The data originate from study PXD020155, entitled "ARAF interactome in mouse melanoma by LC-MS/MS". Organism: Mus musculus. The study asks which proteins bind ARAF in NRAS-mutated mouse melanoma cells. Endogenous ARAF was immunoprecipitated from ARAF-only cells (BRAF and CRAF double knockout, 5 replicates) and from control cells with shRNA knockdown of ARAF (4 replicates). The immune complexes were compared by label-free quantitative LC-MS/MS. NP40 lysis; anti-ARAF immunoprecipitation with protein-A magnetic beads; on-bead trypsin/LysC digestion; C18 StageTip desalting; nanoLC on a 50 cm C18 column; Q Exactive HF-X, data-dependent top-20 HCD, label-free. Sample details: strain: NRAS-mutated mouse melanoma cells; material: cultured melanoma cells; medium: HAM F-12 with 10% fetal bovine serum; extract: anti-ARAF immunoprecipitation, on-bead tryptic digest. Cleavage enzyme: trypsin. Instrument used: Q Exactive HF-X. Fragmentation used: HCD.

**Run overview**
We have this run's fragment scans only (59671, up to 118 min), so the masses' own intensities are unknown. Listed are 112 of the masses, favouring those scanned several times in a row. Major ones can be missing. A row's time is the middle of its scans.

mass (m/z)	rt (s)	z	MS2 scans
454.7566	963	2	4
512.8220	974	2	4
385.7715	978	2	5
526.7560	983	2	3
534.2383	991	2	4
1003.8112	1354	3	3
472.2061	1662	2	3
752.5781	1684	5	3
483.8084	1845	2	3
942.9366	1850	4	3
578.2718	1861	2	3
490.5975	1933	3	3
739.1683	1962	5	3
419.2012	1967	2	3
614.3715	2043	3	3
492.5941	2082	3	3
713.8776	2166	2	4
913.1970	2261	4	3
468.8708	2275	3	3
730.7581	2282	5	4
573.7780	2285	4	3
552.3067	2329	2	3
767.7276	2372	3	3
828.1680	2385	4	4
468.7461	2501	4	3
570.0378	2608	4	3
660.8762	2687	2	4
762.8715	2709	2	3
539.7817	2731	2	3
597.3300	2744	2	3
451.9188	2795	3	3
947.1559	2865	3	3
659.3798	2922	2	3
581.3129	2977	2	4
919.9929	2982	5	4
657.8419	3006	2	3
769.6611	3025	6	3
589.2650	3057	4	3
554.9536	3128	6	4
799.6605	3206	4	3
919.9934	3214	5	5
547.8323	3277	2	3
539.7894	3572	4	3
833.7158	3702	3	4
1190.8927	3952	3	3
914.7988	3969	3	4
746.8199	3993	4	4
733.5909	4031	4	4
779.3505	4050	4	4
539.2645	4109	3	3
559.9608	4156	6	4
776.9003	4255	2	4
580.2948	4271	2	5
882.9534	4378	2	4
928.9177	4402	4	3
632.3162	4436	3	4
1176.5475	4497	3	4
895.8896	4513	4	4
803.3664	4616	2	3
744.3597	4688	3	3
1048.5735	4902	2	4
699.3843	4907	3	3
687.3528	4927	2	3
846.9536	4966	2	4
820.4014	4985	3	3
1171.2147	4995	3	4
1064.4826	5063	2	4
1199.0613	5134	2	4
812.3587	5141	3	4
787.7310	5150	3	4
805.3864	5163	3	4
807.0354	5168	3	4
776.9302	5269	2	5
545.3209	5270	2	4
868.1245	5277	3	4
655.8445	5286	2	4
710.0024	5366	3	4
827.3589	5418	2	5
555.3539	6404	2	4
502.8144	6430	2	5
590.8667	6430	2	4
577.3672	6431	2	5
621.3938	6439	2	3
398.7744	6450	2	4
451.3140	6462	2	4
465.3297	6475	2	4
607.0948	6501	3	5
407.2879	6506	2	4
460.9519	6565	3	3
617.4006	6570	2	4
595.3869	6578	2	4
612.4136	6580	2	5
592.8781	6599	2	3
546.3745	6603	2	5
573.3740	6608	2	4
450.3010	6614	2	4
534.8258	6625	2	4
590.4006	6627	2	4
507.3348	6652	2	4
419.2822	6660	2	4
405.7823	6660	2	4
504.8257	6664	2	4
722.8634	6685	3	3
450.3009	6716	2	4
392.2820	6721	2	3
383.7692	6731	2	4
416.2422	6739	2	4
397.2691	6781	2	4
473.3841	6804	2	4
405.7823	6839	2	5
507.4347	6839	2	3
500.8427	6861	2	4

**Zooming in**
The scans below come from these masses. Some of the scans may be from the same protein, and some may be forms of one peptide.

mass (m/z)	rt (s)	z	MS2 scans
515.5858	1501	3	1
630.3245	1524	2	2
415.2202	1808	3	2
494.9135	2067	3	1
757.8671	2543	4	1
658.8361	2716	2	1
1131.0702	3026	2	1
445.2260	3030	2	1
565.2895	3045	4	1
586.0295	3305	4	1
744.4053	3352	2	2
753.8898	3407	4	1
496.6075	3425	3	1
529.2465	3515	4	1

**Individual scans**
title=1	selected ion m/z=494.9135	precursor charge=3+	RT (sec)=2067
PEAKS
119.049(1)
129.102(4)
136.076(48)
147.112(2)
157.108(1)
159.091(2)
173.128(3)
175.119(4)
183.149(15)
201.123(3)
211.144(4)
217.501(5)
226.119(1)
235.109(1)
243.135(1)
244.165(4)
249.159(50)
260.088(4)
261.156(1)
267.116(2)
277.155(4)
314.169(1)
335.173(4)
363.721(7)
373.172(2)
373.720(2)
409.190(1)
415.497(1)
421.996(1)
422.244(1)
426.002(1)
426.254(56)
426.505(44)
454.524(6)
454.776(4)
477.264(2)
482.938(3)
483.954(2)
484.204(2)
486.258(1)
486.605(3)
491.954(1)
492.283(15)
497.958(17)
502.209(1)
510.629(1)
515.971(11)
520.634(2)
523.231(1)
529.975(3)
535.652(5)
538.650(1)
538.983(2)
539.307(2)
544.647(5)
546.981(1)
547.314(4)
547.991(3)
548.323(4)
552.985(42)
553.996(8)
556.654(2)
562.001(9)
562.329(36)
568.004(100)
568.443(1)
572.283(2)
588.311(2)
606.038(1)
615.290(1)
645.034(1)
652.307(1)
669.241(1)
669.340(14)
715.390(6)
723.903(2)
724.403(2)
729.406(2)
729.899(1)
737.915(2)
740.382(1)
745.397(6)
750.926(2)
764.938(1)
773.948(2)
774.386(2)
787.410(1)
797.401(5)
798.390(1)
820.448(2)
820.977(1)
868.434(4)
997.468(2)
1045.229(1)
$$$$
Rank 1: unidentified

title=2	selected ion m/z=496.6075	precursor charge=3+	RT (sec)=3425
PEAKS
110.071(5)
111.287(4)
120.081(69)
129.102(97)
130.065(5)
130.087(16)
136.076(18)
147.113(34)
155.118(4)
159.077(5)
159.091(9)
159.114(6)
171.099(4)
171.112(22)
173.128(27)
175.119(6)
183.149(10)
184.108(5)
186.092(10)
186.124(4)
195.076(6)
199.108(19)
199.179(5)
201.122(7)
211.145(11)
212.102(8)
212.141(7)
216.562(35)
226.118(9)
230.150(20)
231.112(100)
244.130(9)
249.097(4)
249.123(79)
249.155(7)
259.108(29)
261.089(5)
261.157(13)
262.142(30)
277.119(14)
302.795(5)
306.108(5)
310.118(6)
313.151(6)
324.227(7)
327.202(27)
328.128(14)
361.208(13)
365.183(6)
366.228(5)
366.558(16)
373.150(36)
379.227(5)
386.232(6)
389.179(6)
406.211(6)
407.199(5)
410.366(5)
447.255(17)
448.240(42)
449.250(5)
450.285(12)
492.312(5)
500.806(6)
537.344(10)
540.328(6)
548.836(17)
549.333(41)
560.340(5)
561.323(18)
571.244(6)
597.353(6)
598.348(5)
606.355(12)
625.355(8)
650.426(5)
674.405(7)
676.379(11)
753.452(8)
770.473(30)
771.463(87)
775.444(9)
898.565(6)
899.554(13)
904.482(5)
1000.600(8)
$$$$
Rank 1: EFNPTKPLLSVN(deam)K
Est. probability: 95%
Assigned peaks: 120.08 -> Imm-F | 129.10 -> y1-H2O+ | 130.09 -> y1-NH3+ | 147.11 -> y1+ | 171.11 -> internal-PT-CO | 173.13 -> internal-LS-CO | 183.15 -> internal-PL-CO | 184.11 -> internal-NP-CO | 199.11 -> internal-PT | 201.12 -> internal-LS | 211.15 -> internal-PL | 212.10 -> internal-NP | 212.14 -> internal-TK-H2O | 230.15 -> internal-TK | 244.13 -> y2-H2O+ | 249.12 -> a2+ | 259.11 -> b2-H2O+ | 262.14 -> y2+ | 277.12 -> b2+ | 313.15 -> internal-NPT | 324.23 -> internal-PLL | 327.20 -> internal-PTK | 361.21 -> y3+ | 366.56 -> y10+++ | 373.15 -> b3-H2O+ | 386.23 -> y7++ | 448.24 -> y4+ | 450.29 -> y8++ | 500.81 -> y9++ | 540.33 -> y10-H2O++ | 549.33 -> y10++ | 561.32 -> y5+ | 571.24 -> b5-H2O+ | 597.35 -> y11-H2O++ | 606.36 -> y11++ | 625.36 -> internal-PLLSVN(deam) | 650.43 -> internal-PTKPLL | 674.41 -> y6+ | 753.45 -> y7-H2O+ | 771.46 -> y7+ | 899.55 -> y8+ | 1000.60 -> y9+

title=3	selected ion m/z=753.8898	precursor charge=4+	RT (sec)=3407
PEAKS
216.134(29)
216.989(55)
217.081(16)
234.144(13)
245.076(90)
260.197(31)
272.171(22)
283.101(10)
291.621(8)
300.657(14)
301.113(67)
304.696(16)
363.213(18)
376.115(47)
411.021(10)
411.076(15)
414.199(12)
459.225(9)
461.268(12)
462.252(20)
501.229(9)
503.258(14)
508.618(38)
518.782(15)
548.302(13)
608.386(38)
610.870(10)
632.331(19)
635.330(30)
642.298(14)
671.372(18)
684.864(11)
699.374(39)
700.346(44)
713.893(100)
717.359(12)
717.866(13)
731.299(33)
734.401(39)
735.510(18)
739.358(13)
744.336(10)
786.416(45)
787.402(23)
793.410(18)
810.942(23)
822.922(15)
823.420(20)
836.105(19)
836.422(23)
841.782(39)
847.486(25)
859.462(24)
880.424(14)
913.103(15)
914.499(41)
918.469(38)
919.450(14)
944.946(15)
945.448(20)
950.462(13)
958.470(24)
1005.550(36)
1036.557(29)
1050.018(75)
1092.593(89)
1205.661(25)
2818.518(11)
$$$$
Rank 1: SRGTTPVSKPLEDIEARPDMQLESDLK
Est. probability: 90%
Assigned peaks: 260.20 -> y2+ | 300.66 -> b6++ | 462.25 -> y4+ | 503.26 -> b5+ | 684.86 -> b13++ | 699.37 -> b7+ | 700.35 -> y18+++ | 786.42 -> b8+ | 822.92 -> y14++ | 823.42 -> y14++ M+1 | 880.42 -> y15++ | 914.50 -> b9+ | 918.47 -> b25+++ | 944.95 -> y16++ | 945.45 -> y16++ M+1 | 1050.02 -> y18++

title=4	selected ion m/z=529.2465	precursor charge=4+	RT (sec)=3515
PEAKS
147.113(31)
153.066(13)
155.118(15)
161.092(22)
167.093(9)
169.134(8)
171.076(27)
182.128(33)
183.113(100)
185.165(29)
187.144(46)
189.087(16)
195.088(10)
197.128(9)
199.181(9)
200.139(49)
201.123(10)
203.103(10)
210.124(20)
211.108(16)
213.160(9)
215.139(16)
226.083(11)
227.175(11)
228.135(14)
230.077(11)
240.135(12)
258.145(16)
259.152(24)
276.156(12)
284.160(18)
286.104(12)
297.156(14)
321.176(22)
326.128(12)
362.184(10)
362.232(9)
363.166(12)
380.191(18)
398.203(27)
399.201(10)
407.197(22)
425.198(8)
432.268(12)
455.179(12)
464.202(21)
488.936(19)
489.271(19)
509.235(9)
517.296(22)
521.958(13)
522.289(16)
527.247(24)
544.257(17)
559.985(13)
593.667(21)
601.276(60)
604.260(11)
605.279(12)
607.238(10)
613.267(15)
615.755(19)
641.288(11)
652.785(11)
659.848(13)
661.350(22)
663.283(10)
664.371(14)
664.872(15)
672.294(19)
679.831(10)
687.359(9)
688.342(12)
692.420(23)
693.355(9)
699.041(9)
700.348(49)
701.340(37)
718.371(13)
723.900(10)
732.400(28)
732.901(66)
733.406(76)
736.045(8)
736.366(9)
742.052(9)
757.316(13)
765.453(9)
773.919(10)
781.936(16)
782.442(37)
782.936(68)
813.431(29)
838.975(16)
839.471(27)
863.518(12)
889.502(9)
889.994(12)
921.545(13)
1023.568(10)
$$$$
Rank 1: EKEVDGLLTSDPMGSPVSSK with a calcium ion in place of two protons (+37.947 Da) (unlocalised)
Est. probability: 40%
Alternative assignments: something unlisted, probability 60%
Assigned peaks: 147.11 -> y1+ | 161.09 -> y3++ | 240.14 -> b2-H2O+ | 258.15 -> b2+ | 259.15 -> y5++ | 321.18 -> y3+ | 517.30 -> y5+ | 601.28 -> b5+ | 604.26 -> b11-H2O++ | 607.24 -> y12-NH3++ | 613.27 -> b11++ | 615.76 -> y12++ | 652.79 -> b12-H2O++ | 661.35 -> y7+ | 663.28 -> y13-H2O++ | 672.29 -> y13++

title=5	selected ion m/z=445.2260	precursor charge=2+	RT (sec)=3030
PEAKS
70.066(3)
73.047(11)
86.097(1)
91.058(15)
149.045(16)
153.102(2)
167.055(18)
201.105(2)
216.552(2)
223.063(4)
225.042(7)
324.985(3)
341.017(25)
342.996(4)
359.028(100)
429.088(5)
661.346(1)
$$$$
Rank 1: PMGSPVSSK
Est. probability: 60%
Alternative assignments: something unlisted, probability 40%
Assigned peaks: 70.07 -> Imm-P | 201.11 -> a2+ | 661.35 -> y7+

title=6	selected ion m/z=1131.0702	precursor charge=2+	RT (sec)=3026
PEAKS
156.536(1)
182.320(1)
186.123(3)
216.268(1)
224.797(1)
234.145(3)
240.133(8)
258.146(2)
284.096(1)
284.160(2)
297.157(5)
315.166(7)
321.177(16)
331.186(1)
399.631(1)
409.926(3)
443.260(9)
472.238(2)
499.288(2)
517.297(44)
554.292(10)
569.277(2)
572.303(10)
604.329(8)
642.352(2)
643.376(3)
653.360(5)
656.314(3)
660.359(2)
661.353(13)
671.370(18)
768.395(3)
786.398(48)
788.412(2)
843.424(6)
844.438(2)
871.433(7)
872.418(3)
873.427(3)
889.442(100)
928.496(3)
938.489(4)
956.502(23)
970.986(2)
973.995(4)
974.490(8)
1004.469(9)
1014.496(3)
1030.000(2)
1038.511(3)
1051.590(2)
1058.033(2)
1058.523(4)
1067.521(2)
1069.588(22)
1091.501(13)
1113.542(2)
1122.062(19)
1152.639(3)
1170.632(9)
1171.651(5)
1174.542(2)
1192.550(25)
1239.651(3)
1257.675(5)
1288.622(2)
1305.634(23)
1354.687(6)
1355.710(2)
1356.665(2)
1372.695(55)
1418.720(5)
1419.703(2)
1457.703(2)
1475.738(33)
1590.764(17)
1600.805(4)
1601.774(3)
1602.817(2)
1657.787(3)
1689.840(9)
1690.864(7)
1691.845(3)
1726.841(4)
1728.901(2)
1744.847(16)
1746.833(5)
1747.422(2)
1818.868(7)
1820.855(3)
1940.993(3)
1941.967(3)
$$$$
Rank 1: GKEKEVDGLLTSDPMGSPVSSK
Est. probability: 99%
Assigned peaks: 186.12 -> b2+ | 234.15 -> y2+ | 240.13 -> internal-KE-H2O | 258.15 -> internal-KE | 284.16 -> internal-SPV | 297.16 -> b3-H2O+ | 315.17 -> b3+ | 321.18 -> y3+ | 443.26 -> b4+ | 472.24 -> internal-KEVD | 499.29 -> y5-H2O+ | 517.30 -> y5+ | 554.29 -> b5-H2O+ | 569.28 -> internal-PMGSPV | 572.30 -> b5+ | 604.33 -> y6+ | 643.38 -> a6+ | 653.36 -> b6-H2O+ | 661.35 -> y7+ | 671.37 -> b6+ | 768.40 -> b7-H2O+ | 786.40 -> b7+ | 843.42 -> b8+ | 871.43 -> y9-H2O+ | 872.42 -> y9-NH3+ | 889.44 -> y9+ | 938.49 -> b9-H2O+ | 956.50 -> b9+ | 970.99 -> b19++ | 974.00 -> y19++ | 974.49 -> y19++ M+1 | 1004.47 -> y10+ | 1014.50 -> b20++ | 1030.00 -> y20-NH3++ | 1038.51 -> y20++ | 1069.59 -> b10+ | 1091.50 -> y11+ | 1122.06 -> p-H2O++ | 1170.63 -> b11+ | 1174.54 -> y12-H2O+ | 1192.55 -> y12+ | 1239.65 -> b12-H2O+ | 1257.68 -> b12+ | 1305.63 -> y13+ | 1354.69 -> b13-H2O+ | 1372.70 -> b13+ | 1418.72 -> y14+ | 1475.74 -> y15+ | 1590.76 -> y16+ | 1689.84 -> y17+ | 1726.84 -> b17-H2O+ | 1744.85 -> b17+ | 1818.87 -> y18+

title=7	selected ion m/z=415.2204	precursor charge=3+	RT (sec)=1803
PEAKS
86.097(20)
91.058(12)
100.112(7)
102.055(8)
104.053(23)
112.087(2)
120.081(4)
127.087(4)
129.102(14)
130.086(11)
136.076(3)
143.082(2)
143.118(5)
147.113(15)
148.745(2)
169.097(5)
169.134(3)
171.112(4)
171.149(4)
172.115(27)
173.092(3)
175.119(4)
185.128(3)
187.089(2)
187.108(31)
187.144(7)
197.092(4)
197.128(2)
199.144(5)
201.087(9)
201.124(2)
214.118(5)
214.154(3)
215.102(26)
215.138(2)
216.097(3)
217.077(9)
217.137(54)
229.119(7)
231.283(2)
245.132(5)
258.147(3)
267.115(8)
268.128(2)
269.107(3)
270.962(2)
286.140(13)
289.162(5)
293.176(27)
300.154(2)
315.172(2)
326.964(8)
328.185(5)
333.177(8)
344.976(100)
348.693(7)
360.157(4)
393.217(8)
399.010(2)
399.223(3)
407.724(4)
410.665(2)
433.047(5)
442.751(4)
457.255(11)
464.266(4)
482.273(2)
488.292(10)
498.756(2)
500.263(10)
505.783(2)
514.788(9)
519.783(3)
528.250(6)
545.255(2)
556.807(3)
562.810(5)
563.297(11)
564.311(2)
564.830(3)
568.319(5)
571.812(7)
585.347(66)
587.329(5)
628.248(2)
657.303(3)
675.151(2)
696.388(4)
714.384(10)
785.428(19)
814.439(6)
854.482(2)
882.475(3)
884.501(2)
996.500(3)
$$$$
Rank 1: MIDVAEPGQRK
Est. probability: 99%
Assigned peaks: 86.10 -> Imm-L/I | 102.06 -> Imm-E | 104.05 -> Imm-M | 112.09 -> Imm-R-NH3 | 129.10 -> y1-H2O+ | 130.09 -> y1-NH3+ | 147.11 -> y1+ | 217.14 -> a2+ | 245.13 -> b2+ | 286.14 -> internal-DVA | 293.18 -> y5++ | 300.15 -> internal-VAE | 328.19 -> internal-IDV | 348.69 -> y6-H2O++ | 360.16 -> b3+ | 393.22 -> y7++ | 399.22 -> internal-IDVA | 442.75 -> y8++ | 488.29 -> y4+ | 500.26 -> y9++ | 556.81 -> y10++ | 568.32 -> y5-NH3+ | 585.35 -> y5+ | 714.38 -> y6+ | 785.43 -> y7+ | 884.50 -> y8+

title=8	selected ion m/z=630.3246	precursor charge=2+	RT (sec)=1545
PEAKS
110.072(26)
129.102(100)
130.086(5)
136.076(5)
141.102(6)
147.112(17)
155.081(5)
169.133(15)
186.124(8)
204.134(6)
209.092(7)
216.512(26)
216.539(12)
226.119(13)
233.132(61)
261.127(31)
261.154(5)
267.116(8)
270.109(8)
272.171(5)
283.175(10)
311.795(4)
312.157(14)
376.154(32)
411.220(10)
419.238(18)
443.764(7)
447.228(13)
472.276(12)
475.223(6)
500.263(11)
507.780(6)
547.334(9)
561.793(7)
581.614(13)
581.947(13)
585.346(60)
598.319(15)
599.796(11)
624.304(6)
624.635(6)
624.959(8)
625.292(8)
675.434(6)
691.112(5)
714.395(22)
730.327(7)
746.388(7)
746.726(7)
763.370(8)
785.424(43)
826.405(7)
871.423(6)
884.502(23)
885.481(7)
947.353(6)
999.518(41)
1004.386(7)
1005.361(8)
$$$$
Against scan 7, this peptide measures about 16.00 Da heavier. Shared peaks include scan 7's y1+, y5+, y6+, y7+, y8+ and y9++. Shifted by that mass: that scan's b2+ to 261.13, b3+ to 376.15.
Rank 1: M(ox)IDVAEPGQRK
Est. probability: 99%
Assigned peaks: 129.10 -> y1-H2O+ | 130.09 -> y1-NH3+ | 147.11 -> y1+ | 155.08 -> internal-PG | 233.13 -> a2+ | 261.13 -> b2+ | 312.16 -> b3-CH4SO+ | 376.15 -> b3+ | 447.23 -> a4+ | 475.22 -> b4+ | 500.26 -> y9++ | 585.35 -> y5+ | 714.40 -> y6+ | 785.42 -> y7+ | 884.50 -> y8+ | 999.52 -> y9+

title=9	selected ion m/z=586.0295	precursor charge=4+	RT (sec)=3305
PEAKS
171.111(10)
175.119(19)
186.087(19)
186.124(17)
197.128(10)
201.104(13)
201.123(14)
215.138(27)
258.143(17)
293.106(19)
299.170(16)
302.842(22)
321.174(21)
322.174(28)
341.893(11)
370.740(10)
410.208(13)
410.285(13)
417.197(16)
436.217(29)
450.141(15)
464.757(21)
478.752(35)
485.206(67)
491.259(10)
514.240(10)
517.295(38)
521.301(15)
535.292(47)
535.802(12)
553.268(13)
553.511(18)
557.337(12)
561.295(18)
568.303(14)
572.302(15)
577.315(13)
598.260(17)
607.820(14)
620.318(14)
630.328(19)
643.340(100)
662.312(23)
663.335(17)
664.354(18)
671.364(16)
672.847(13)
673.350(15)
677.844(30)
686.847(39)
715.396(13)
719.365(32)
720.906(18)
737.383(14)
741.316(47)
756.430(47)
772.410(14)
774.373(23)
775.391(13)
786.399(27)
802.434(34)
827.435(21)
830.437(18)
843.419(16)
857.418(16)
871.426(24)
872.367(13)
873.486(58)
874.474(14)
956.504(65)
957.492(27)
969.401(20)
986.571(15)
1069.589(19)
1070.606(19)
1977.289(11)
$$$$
Compared with scan 6, this peptide measures about 79.96 Da heavier. Shared peaks include scan 6's b5+, b6+, b7+, b8+, b9+, b10+, y3+ and y5+. Moved by the same mass: that scan's y7+ to 741.32, y9+ to 969.40.
Rank 1: GKEKEVDGLLTSDPMGS(ph)PVSSK
Est. probability: 98%
Assigned peaks: 171.11 -> internal-GL | 186.12 -> b2+ | 197.13 -> internal-PV | 215.14 -> internal-LT | 258.14 -> internal-KE | 321.17 -> y3+ | 322.17 -> y7-H3PO4++ | 417.20 -> internal-LTSD | 436.22 -> y9-H3PO4++ | 478.75 -> b9++ | 485.21 -> y9++ | 517.30 -> y5+ | 535.29 -> b10++ | 553.27 -> b16+++ | 572.30 -> b5+ | 577.32 -> b11-NH3++ | 620.32 -> b12-H2O++ | 643.34 -> y7-H3PO4+ | 671.36 -> b6+ | 677.84 -> b13-H2O++ | 686.85 -> b13++ | 741.32 -> y7+ | 774.37 -> y8-H3PO4+ | 786.40 -> b7+ | 843.42 -> b8+ | 871.43 -> y9-H3PO4+ | 872.37 -> y8+ | 956.50 -> b9+ | 969.40 -> y9+ | 1069.59 -> b10+

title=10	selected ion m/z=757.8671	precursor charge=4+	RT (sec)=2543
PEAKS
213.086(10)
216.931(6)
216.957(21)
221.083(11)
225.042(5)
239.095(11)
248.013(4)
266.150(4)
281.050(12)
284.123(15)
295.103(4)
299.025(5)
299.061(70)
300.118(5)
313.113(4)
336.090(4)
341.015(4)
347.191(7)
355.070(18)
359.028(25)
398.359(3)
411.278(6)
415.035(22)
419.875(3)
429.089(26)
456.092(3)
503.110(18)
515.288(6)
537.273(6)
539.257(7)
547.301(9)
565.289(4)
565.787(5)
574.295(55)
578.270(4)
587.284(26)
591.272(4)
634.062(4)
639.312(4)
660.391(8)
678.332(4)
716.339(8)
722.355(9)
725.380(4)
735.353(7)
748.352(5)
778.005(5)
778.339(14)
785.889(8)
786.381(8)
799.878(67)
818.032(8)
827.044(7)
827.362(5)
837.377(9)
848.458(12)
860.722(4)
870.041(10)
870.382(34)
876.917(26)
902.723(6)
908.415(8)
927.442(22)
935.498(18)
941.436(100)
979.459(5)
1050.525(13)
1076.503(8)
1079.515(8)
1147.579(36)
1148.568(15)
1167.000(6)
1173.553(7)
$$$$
Rank 1: ALARDQANEGRESAEPGEPDSSTLSLAEK
Est. probability: 90%
Assigned peaks: 284.12 -> internal-EPG | 300.12 -> internal-PDS | 347.19 -> y3+ | 547.30 -> y5+ | 565.29 -> y11-H2O++ | 565.79 -> y11-NH3++ | 574.30 -> y11++ | 660.39 -> y6+ | 735.35 -> b14++ | 799.88 -> b15++ | 848.46 -> y8+ | 876.92 -> b17++ | 935.50 -> y9+ | 941.44 -> b18++ | 1050.53 -> y10+ | 1147.58 -> y11+

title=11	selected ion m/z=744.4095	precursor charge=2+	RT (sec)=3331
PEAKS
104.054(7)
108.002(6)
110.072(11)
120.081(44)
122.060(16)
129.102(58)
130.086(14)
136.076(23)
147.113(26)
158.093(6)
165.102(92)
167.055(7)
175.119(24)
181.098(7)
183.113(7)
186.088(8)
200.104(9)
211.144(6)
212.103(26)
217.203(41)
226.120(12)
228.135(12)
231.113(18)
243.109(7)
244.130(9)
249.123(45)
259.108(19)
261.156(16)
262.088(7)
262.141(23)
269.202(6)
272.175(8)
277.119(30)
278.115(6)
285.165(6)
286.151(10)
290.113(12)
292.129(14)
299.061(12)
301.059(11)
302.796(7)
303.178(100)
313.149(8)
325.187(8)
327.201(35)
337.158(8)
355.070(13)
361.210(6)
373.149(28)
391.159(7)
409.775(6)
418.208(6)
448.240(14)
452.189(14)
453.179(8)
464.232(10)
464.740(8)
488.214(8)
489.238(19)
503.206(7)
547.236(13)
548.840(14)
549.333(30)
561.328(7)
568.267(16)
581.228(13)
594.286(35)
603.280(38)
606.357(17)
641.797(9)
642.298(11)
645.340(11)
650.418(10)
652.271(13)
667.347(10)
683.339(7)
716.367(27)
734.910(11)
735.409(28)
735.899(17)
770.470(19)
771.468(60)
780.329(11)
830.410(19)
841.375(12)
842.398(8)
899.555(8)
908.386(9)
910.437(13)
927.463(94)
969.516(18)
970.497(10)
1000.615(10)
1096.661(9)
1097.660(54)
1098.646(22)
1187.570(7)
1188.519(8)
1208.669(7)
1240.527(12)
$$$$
The same neutral mass as scan 2, at another charge, but 2 min earlier. Shared peaks include that scan's y3+, y4+, y5+, y7+, y8+, y9+, y10++ and y11++.
Rank 1: EFNPTKPLLSVN(deam)K
Est. probability: 99%
Assigned peaks: 120.08 -> Imm-F | 129.10 -> y1-H2O+ | 130.09 -> y1-NH3+ | 147.11 -> y1+ | 244.13 -> y2-H2O+ | 249.12 -> a2+ | 259.11 -> b2-H2O+ | 262.14 -> y2+ | 277.12 -> b2+ | 313.15 -> internal-NPT | 327.20 -> internal-PTK | 361.21 -> y3+ | 373.15 -> b3-H2O+ | 391.16 -> b3+ | 448.24 -> y4+ | 488.21 -> b4+ | 549.33 -> y10++ | 561.33 -> y5+ | 606.36 -> y11++ | 735.41 -> p-H2O++ | 735.90 -> p-NH3++ | 771.47 -> y7+ | 899.56 -> y8+ | 1000.62 -> y9+ | 1097.66 -> y10+ | 1208.67 -> b11-H2O+

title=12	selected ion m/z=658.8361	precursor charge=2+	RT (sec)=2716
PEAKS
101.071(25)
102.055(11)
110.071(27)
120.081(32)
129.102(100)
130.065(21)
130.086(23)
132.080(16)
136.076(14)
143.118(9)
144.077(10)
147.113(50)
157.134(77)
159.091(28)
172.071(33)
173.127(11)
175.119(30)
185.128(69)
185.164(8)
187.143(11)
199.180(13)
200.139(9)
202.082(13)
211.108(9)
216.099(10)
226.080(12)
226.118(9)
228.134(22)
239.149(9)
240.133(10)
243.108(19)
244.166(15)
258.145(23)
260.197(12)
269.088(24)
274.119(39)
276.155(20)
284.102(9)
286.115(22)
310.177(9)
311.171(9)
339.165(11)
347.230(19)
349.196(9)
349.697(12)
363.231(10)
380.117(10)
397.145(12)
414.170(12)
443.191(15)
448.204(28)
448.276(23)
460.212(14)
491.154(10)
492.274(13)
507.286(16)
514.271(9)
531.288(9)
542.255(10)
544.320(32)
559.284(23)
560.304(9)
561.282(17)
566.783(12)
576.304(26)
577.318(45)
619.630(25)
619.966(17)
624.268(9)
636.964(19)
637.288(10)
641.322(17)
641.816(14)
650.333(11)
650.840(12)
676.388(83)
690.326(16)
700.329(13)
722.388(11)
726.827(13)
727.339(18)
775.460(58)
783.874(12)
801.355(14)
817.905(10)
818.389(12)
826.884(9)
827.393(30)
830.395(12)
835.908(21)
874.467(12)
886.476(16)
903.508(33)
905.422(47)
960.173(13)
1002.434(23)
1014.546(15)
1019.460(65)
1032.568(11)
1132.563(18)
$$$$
Rank 1: ALINSQELGDEK
Est. probability: 99%
Assigned peaks: 101.07 -> Imm-Q | 102.06 -> Imm-E | 129.10 -> y1-H2O+ | 130.09 -> y1-NH3+ | 147.11 -> y1+ | 157.13 -> a2+ | 185.13 -> b2+ | 258.15 -> y2-H2O+ | 276.16 -> y2+ | 448.20 -> y4+ | 561.28 -> y5+ | 566.78 -> y10++ | 650.33 -> p-NH3++ | 650.84 -> p-NH3++ M+1 | 690.33 -> y6+ | 801.36 -> y7-NH3+ | 818.39 -> y7+ | 905.42 -> y8+ | 1002.43 -> y9-NH3+ | 1019.46 -> y9+ | 1132.56 -> y10+

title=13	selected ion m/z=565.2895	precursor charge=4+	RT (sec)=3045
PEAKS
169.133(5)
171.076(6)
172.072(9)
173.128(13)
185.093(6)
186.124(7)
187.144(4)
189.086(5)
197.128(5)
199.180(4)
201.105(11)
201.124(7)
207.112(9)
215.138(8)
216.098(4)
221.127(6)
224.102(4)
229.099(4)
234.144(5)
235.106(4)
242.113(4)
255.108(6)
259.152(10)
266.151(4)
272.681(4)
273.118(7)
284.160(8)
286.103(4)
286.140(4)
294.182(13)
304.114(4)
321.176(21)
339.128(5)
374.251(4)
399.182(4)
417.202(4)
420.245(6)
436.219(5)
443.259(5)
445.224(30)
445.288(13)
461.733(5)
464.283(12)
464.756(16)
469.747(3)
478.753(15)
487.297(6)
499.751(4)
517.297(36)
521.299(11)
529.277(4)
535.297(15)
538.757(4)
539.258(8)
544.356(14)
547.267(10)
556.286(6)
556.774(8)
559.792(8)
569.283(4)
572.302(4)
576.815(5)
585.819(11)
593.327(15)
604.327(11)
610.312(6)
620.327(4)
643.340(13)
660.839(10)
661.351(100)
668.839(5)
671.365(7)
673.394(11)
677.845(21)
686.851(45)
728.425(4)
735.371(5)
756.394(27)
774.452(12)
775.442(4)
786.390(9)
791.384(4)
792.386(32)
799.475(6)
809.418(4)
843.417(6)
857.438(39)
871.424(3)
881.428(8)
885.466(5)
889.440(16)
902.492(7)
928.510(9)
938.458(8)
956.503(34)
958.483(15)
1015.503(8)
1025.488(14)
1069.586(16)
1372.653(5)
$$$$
Rank 1: FSLKEFGETTSEQTEVAARK
Est. probability: 90%
Assigned peaks: 207.11 -> a2+ | 235.11 -> b2+ | 272.68 -> y5++ | 374.25 -> y3+ | 445.29 -> y4+ | 544.36 -> y5+ | 559.79 -> y10++ | 610.31 -> y11++ | 660.84 -> y12++ | 673.39 -> y6+ | 735.37 -> b6-NH3+ | 774.45 -> y7+ | 792.39 -> b7-NH3+ | 809.42 -> b7+ | 885.47 -> y8-NH3+ | 902.49 -> y8+ | 938.46 -> b8+
Likely also present: GKEKEVDGLLTSDPMGSPVSSK (4+, m/z 566.04): 186.12 -> b2+ | 234.14 -> y2+ | 321.18 -> y3+ | 420.25 -> y4+ | 443.26 -> b4+ | 517.30 -> y5+ | 572.30 -> b5+ | 604.33 -> y6+ | 661.35 -> y7+ | 843.42 -> b8+ | 889.44 -> y9+ | 956.50 -> b9+ | 1069.59 -> b10+

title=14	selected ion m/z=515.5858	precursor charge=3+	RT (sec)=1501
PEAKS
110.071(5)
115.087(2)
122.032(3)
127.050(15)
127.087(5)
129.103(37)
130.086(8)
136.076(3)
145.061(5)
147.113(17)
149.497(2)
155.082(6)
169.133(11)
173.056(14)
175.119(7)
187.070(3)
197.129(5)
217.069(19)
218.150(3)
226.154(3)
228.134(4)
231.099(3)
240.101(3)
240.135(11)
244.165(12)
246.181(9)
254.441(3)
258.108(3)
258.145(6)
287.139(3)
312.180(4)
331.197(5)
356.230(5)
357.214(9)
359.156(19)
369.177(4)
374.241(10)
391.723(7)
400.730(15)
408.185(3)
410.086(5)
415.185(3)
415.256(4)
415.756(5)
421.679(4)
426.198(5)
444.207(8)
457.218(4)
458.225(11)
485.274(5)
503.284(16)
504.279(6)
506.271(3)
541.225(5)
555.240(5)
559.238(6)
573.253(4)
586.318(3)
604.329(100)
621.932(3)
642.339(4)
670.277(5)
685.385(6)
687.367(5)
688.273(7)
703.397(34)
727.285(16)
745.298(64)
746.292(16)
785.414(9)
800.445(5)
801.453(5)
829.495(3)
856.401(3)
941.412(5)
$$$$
Rank 1: GDEKEEGPVTEQVK
Est. probability: 99%
Assigned peaks: 127.09 -> internal-GP-CO | 129.10 -> y1-H2O+ | 130.09 -> y1-NH3+ | 145.06 -> a2+ | 147.11 -> y1+ | 155.08 -> internal-GP | 169.13 -> internal-PV-CO | 173.06 -> b2+ | 187.07 -> internal-EG | 197.13 -> internal-PV | 228.13 -> internal-QV | 231.10 -> internal-TE | 240.14 -> internal-EK-H2O | 246.18 -> y2+ | 258.11 -> internal-EQ | 258.15 -> internal-EK | 356.23 -> y3-H2O+ | 357.21 -> y3-NH3+ | 359.16 -> internal-TEQ | 374.24 -> y3+ | 391.72 -> y7-H2O++ | 400.73 -> y7++ | 421.68 -> b8++ | 444.21 -> internal-KEEG | 458.23 -> internal-VTEQ | 485.27 -> y4-H2O+ | 503.28 -> y4+ | 541.23 -> b5-H2O+ | 559.24 -> b5+ | 586.32 -> y5-H2O+ | 604.33 -> y5+ | 670.28 -> b6-H2O+ | 685.39 -> y6-H2O+ | 688.27 -> b6+ | 703.40 -> y6+ | 727.29 -> b7-H2O+ | 745.30 -> b7+ | 800.45 -> y7+ | 801.45 -> y7+ M+1 | 941.41 -> b9+

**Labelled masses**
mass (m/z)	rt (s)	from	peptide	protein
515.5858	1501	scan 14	GDEKEEGPVTEQVK	Atxn2l
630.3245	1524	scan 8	M(ox)IDVAEPGQRK	Pum1
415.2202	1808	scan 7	MIDVAEPGQRK	Pum1
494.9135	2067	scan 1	unknown	-
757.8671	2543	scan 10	ALARDQANEGRESAEPGEPDSSTLSLAEK	Svil
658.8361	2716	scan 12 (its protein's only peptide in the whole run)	ALINSQELGDEK	Ing2 (rests on one peptide)
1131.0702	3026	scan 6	GKEKEVDGLLTSDPMGSPVSSK	Atxn2l
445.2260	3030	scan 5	PMGSPVSSK (uncertain)	Atxn2l, if the peptide is right
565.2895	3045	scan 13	FSLKEFGETTSEQTEVAARK	Svil
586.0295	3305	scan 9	GKEKEVDGLLTSDPMGS(ph)PVSSK	Atxn2l
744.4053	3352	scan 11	EFNPTKPLLSVN(deam)K	Atxn2l
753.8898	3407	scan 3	SRGTTPVSKPLEDIEARPDMQLESDLK	Svil
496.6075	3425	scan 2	EFNPTKPLLSVN(deam)K	Atxn2l
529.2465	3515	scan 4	EKEVDGLLTSDPMGSPVSSK with a calcium ion in place of two protons (+37.947 Da) (unlocalised) (only a guess)	Atxn2l, if the peptide is right

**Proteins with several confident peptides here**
- Scans 2, 6, 9, 11 and 14: 3 peptides of Ataxin-2-like protein (Atxn2l, Q7TQH0). These scans cover residues 581-602, 645-658 and 668-680 of its 1049 residues. Scans 4 and 5 may belong here too.
- Scans 3, 10 and 13: 3 peptides of Supervillin (Svil, Q8K4L3). These scans cover residues 749-777, 1010-1029 and 1196-1222 of its 2170 residues.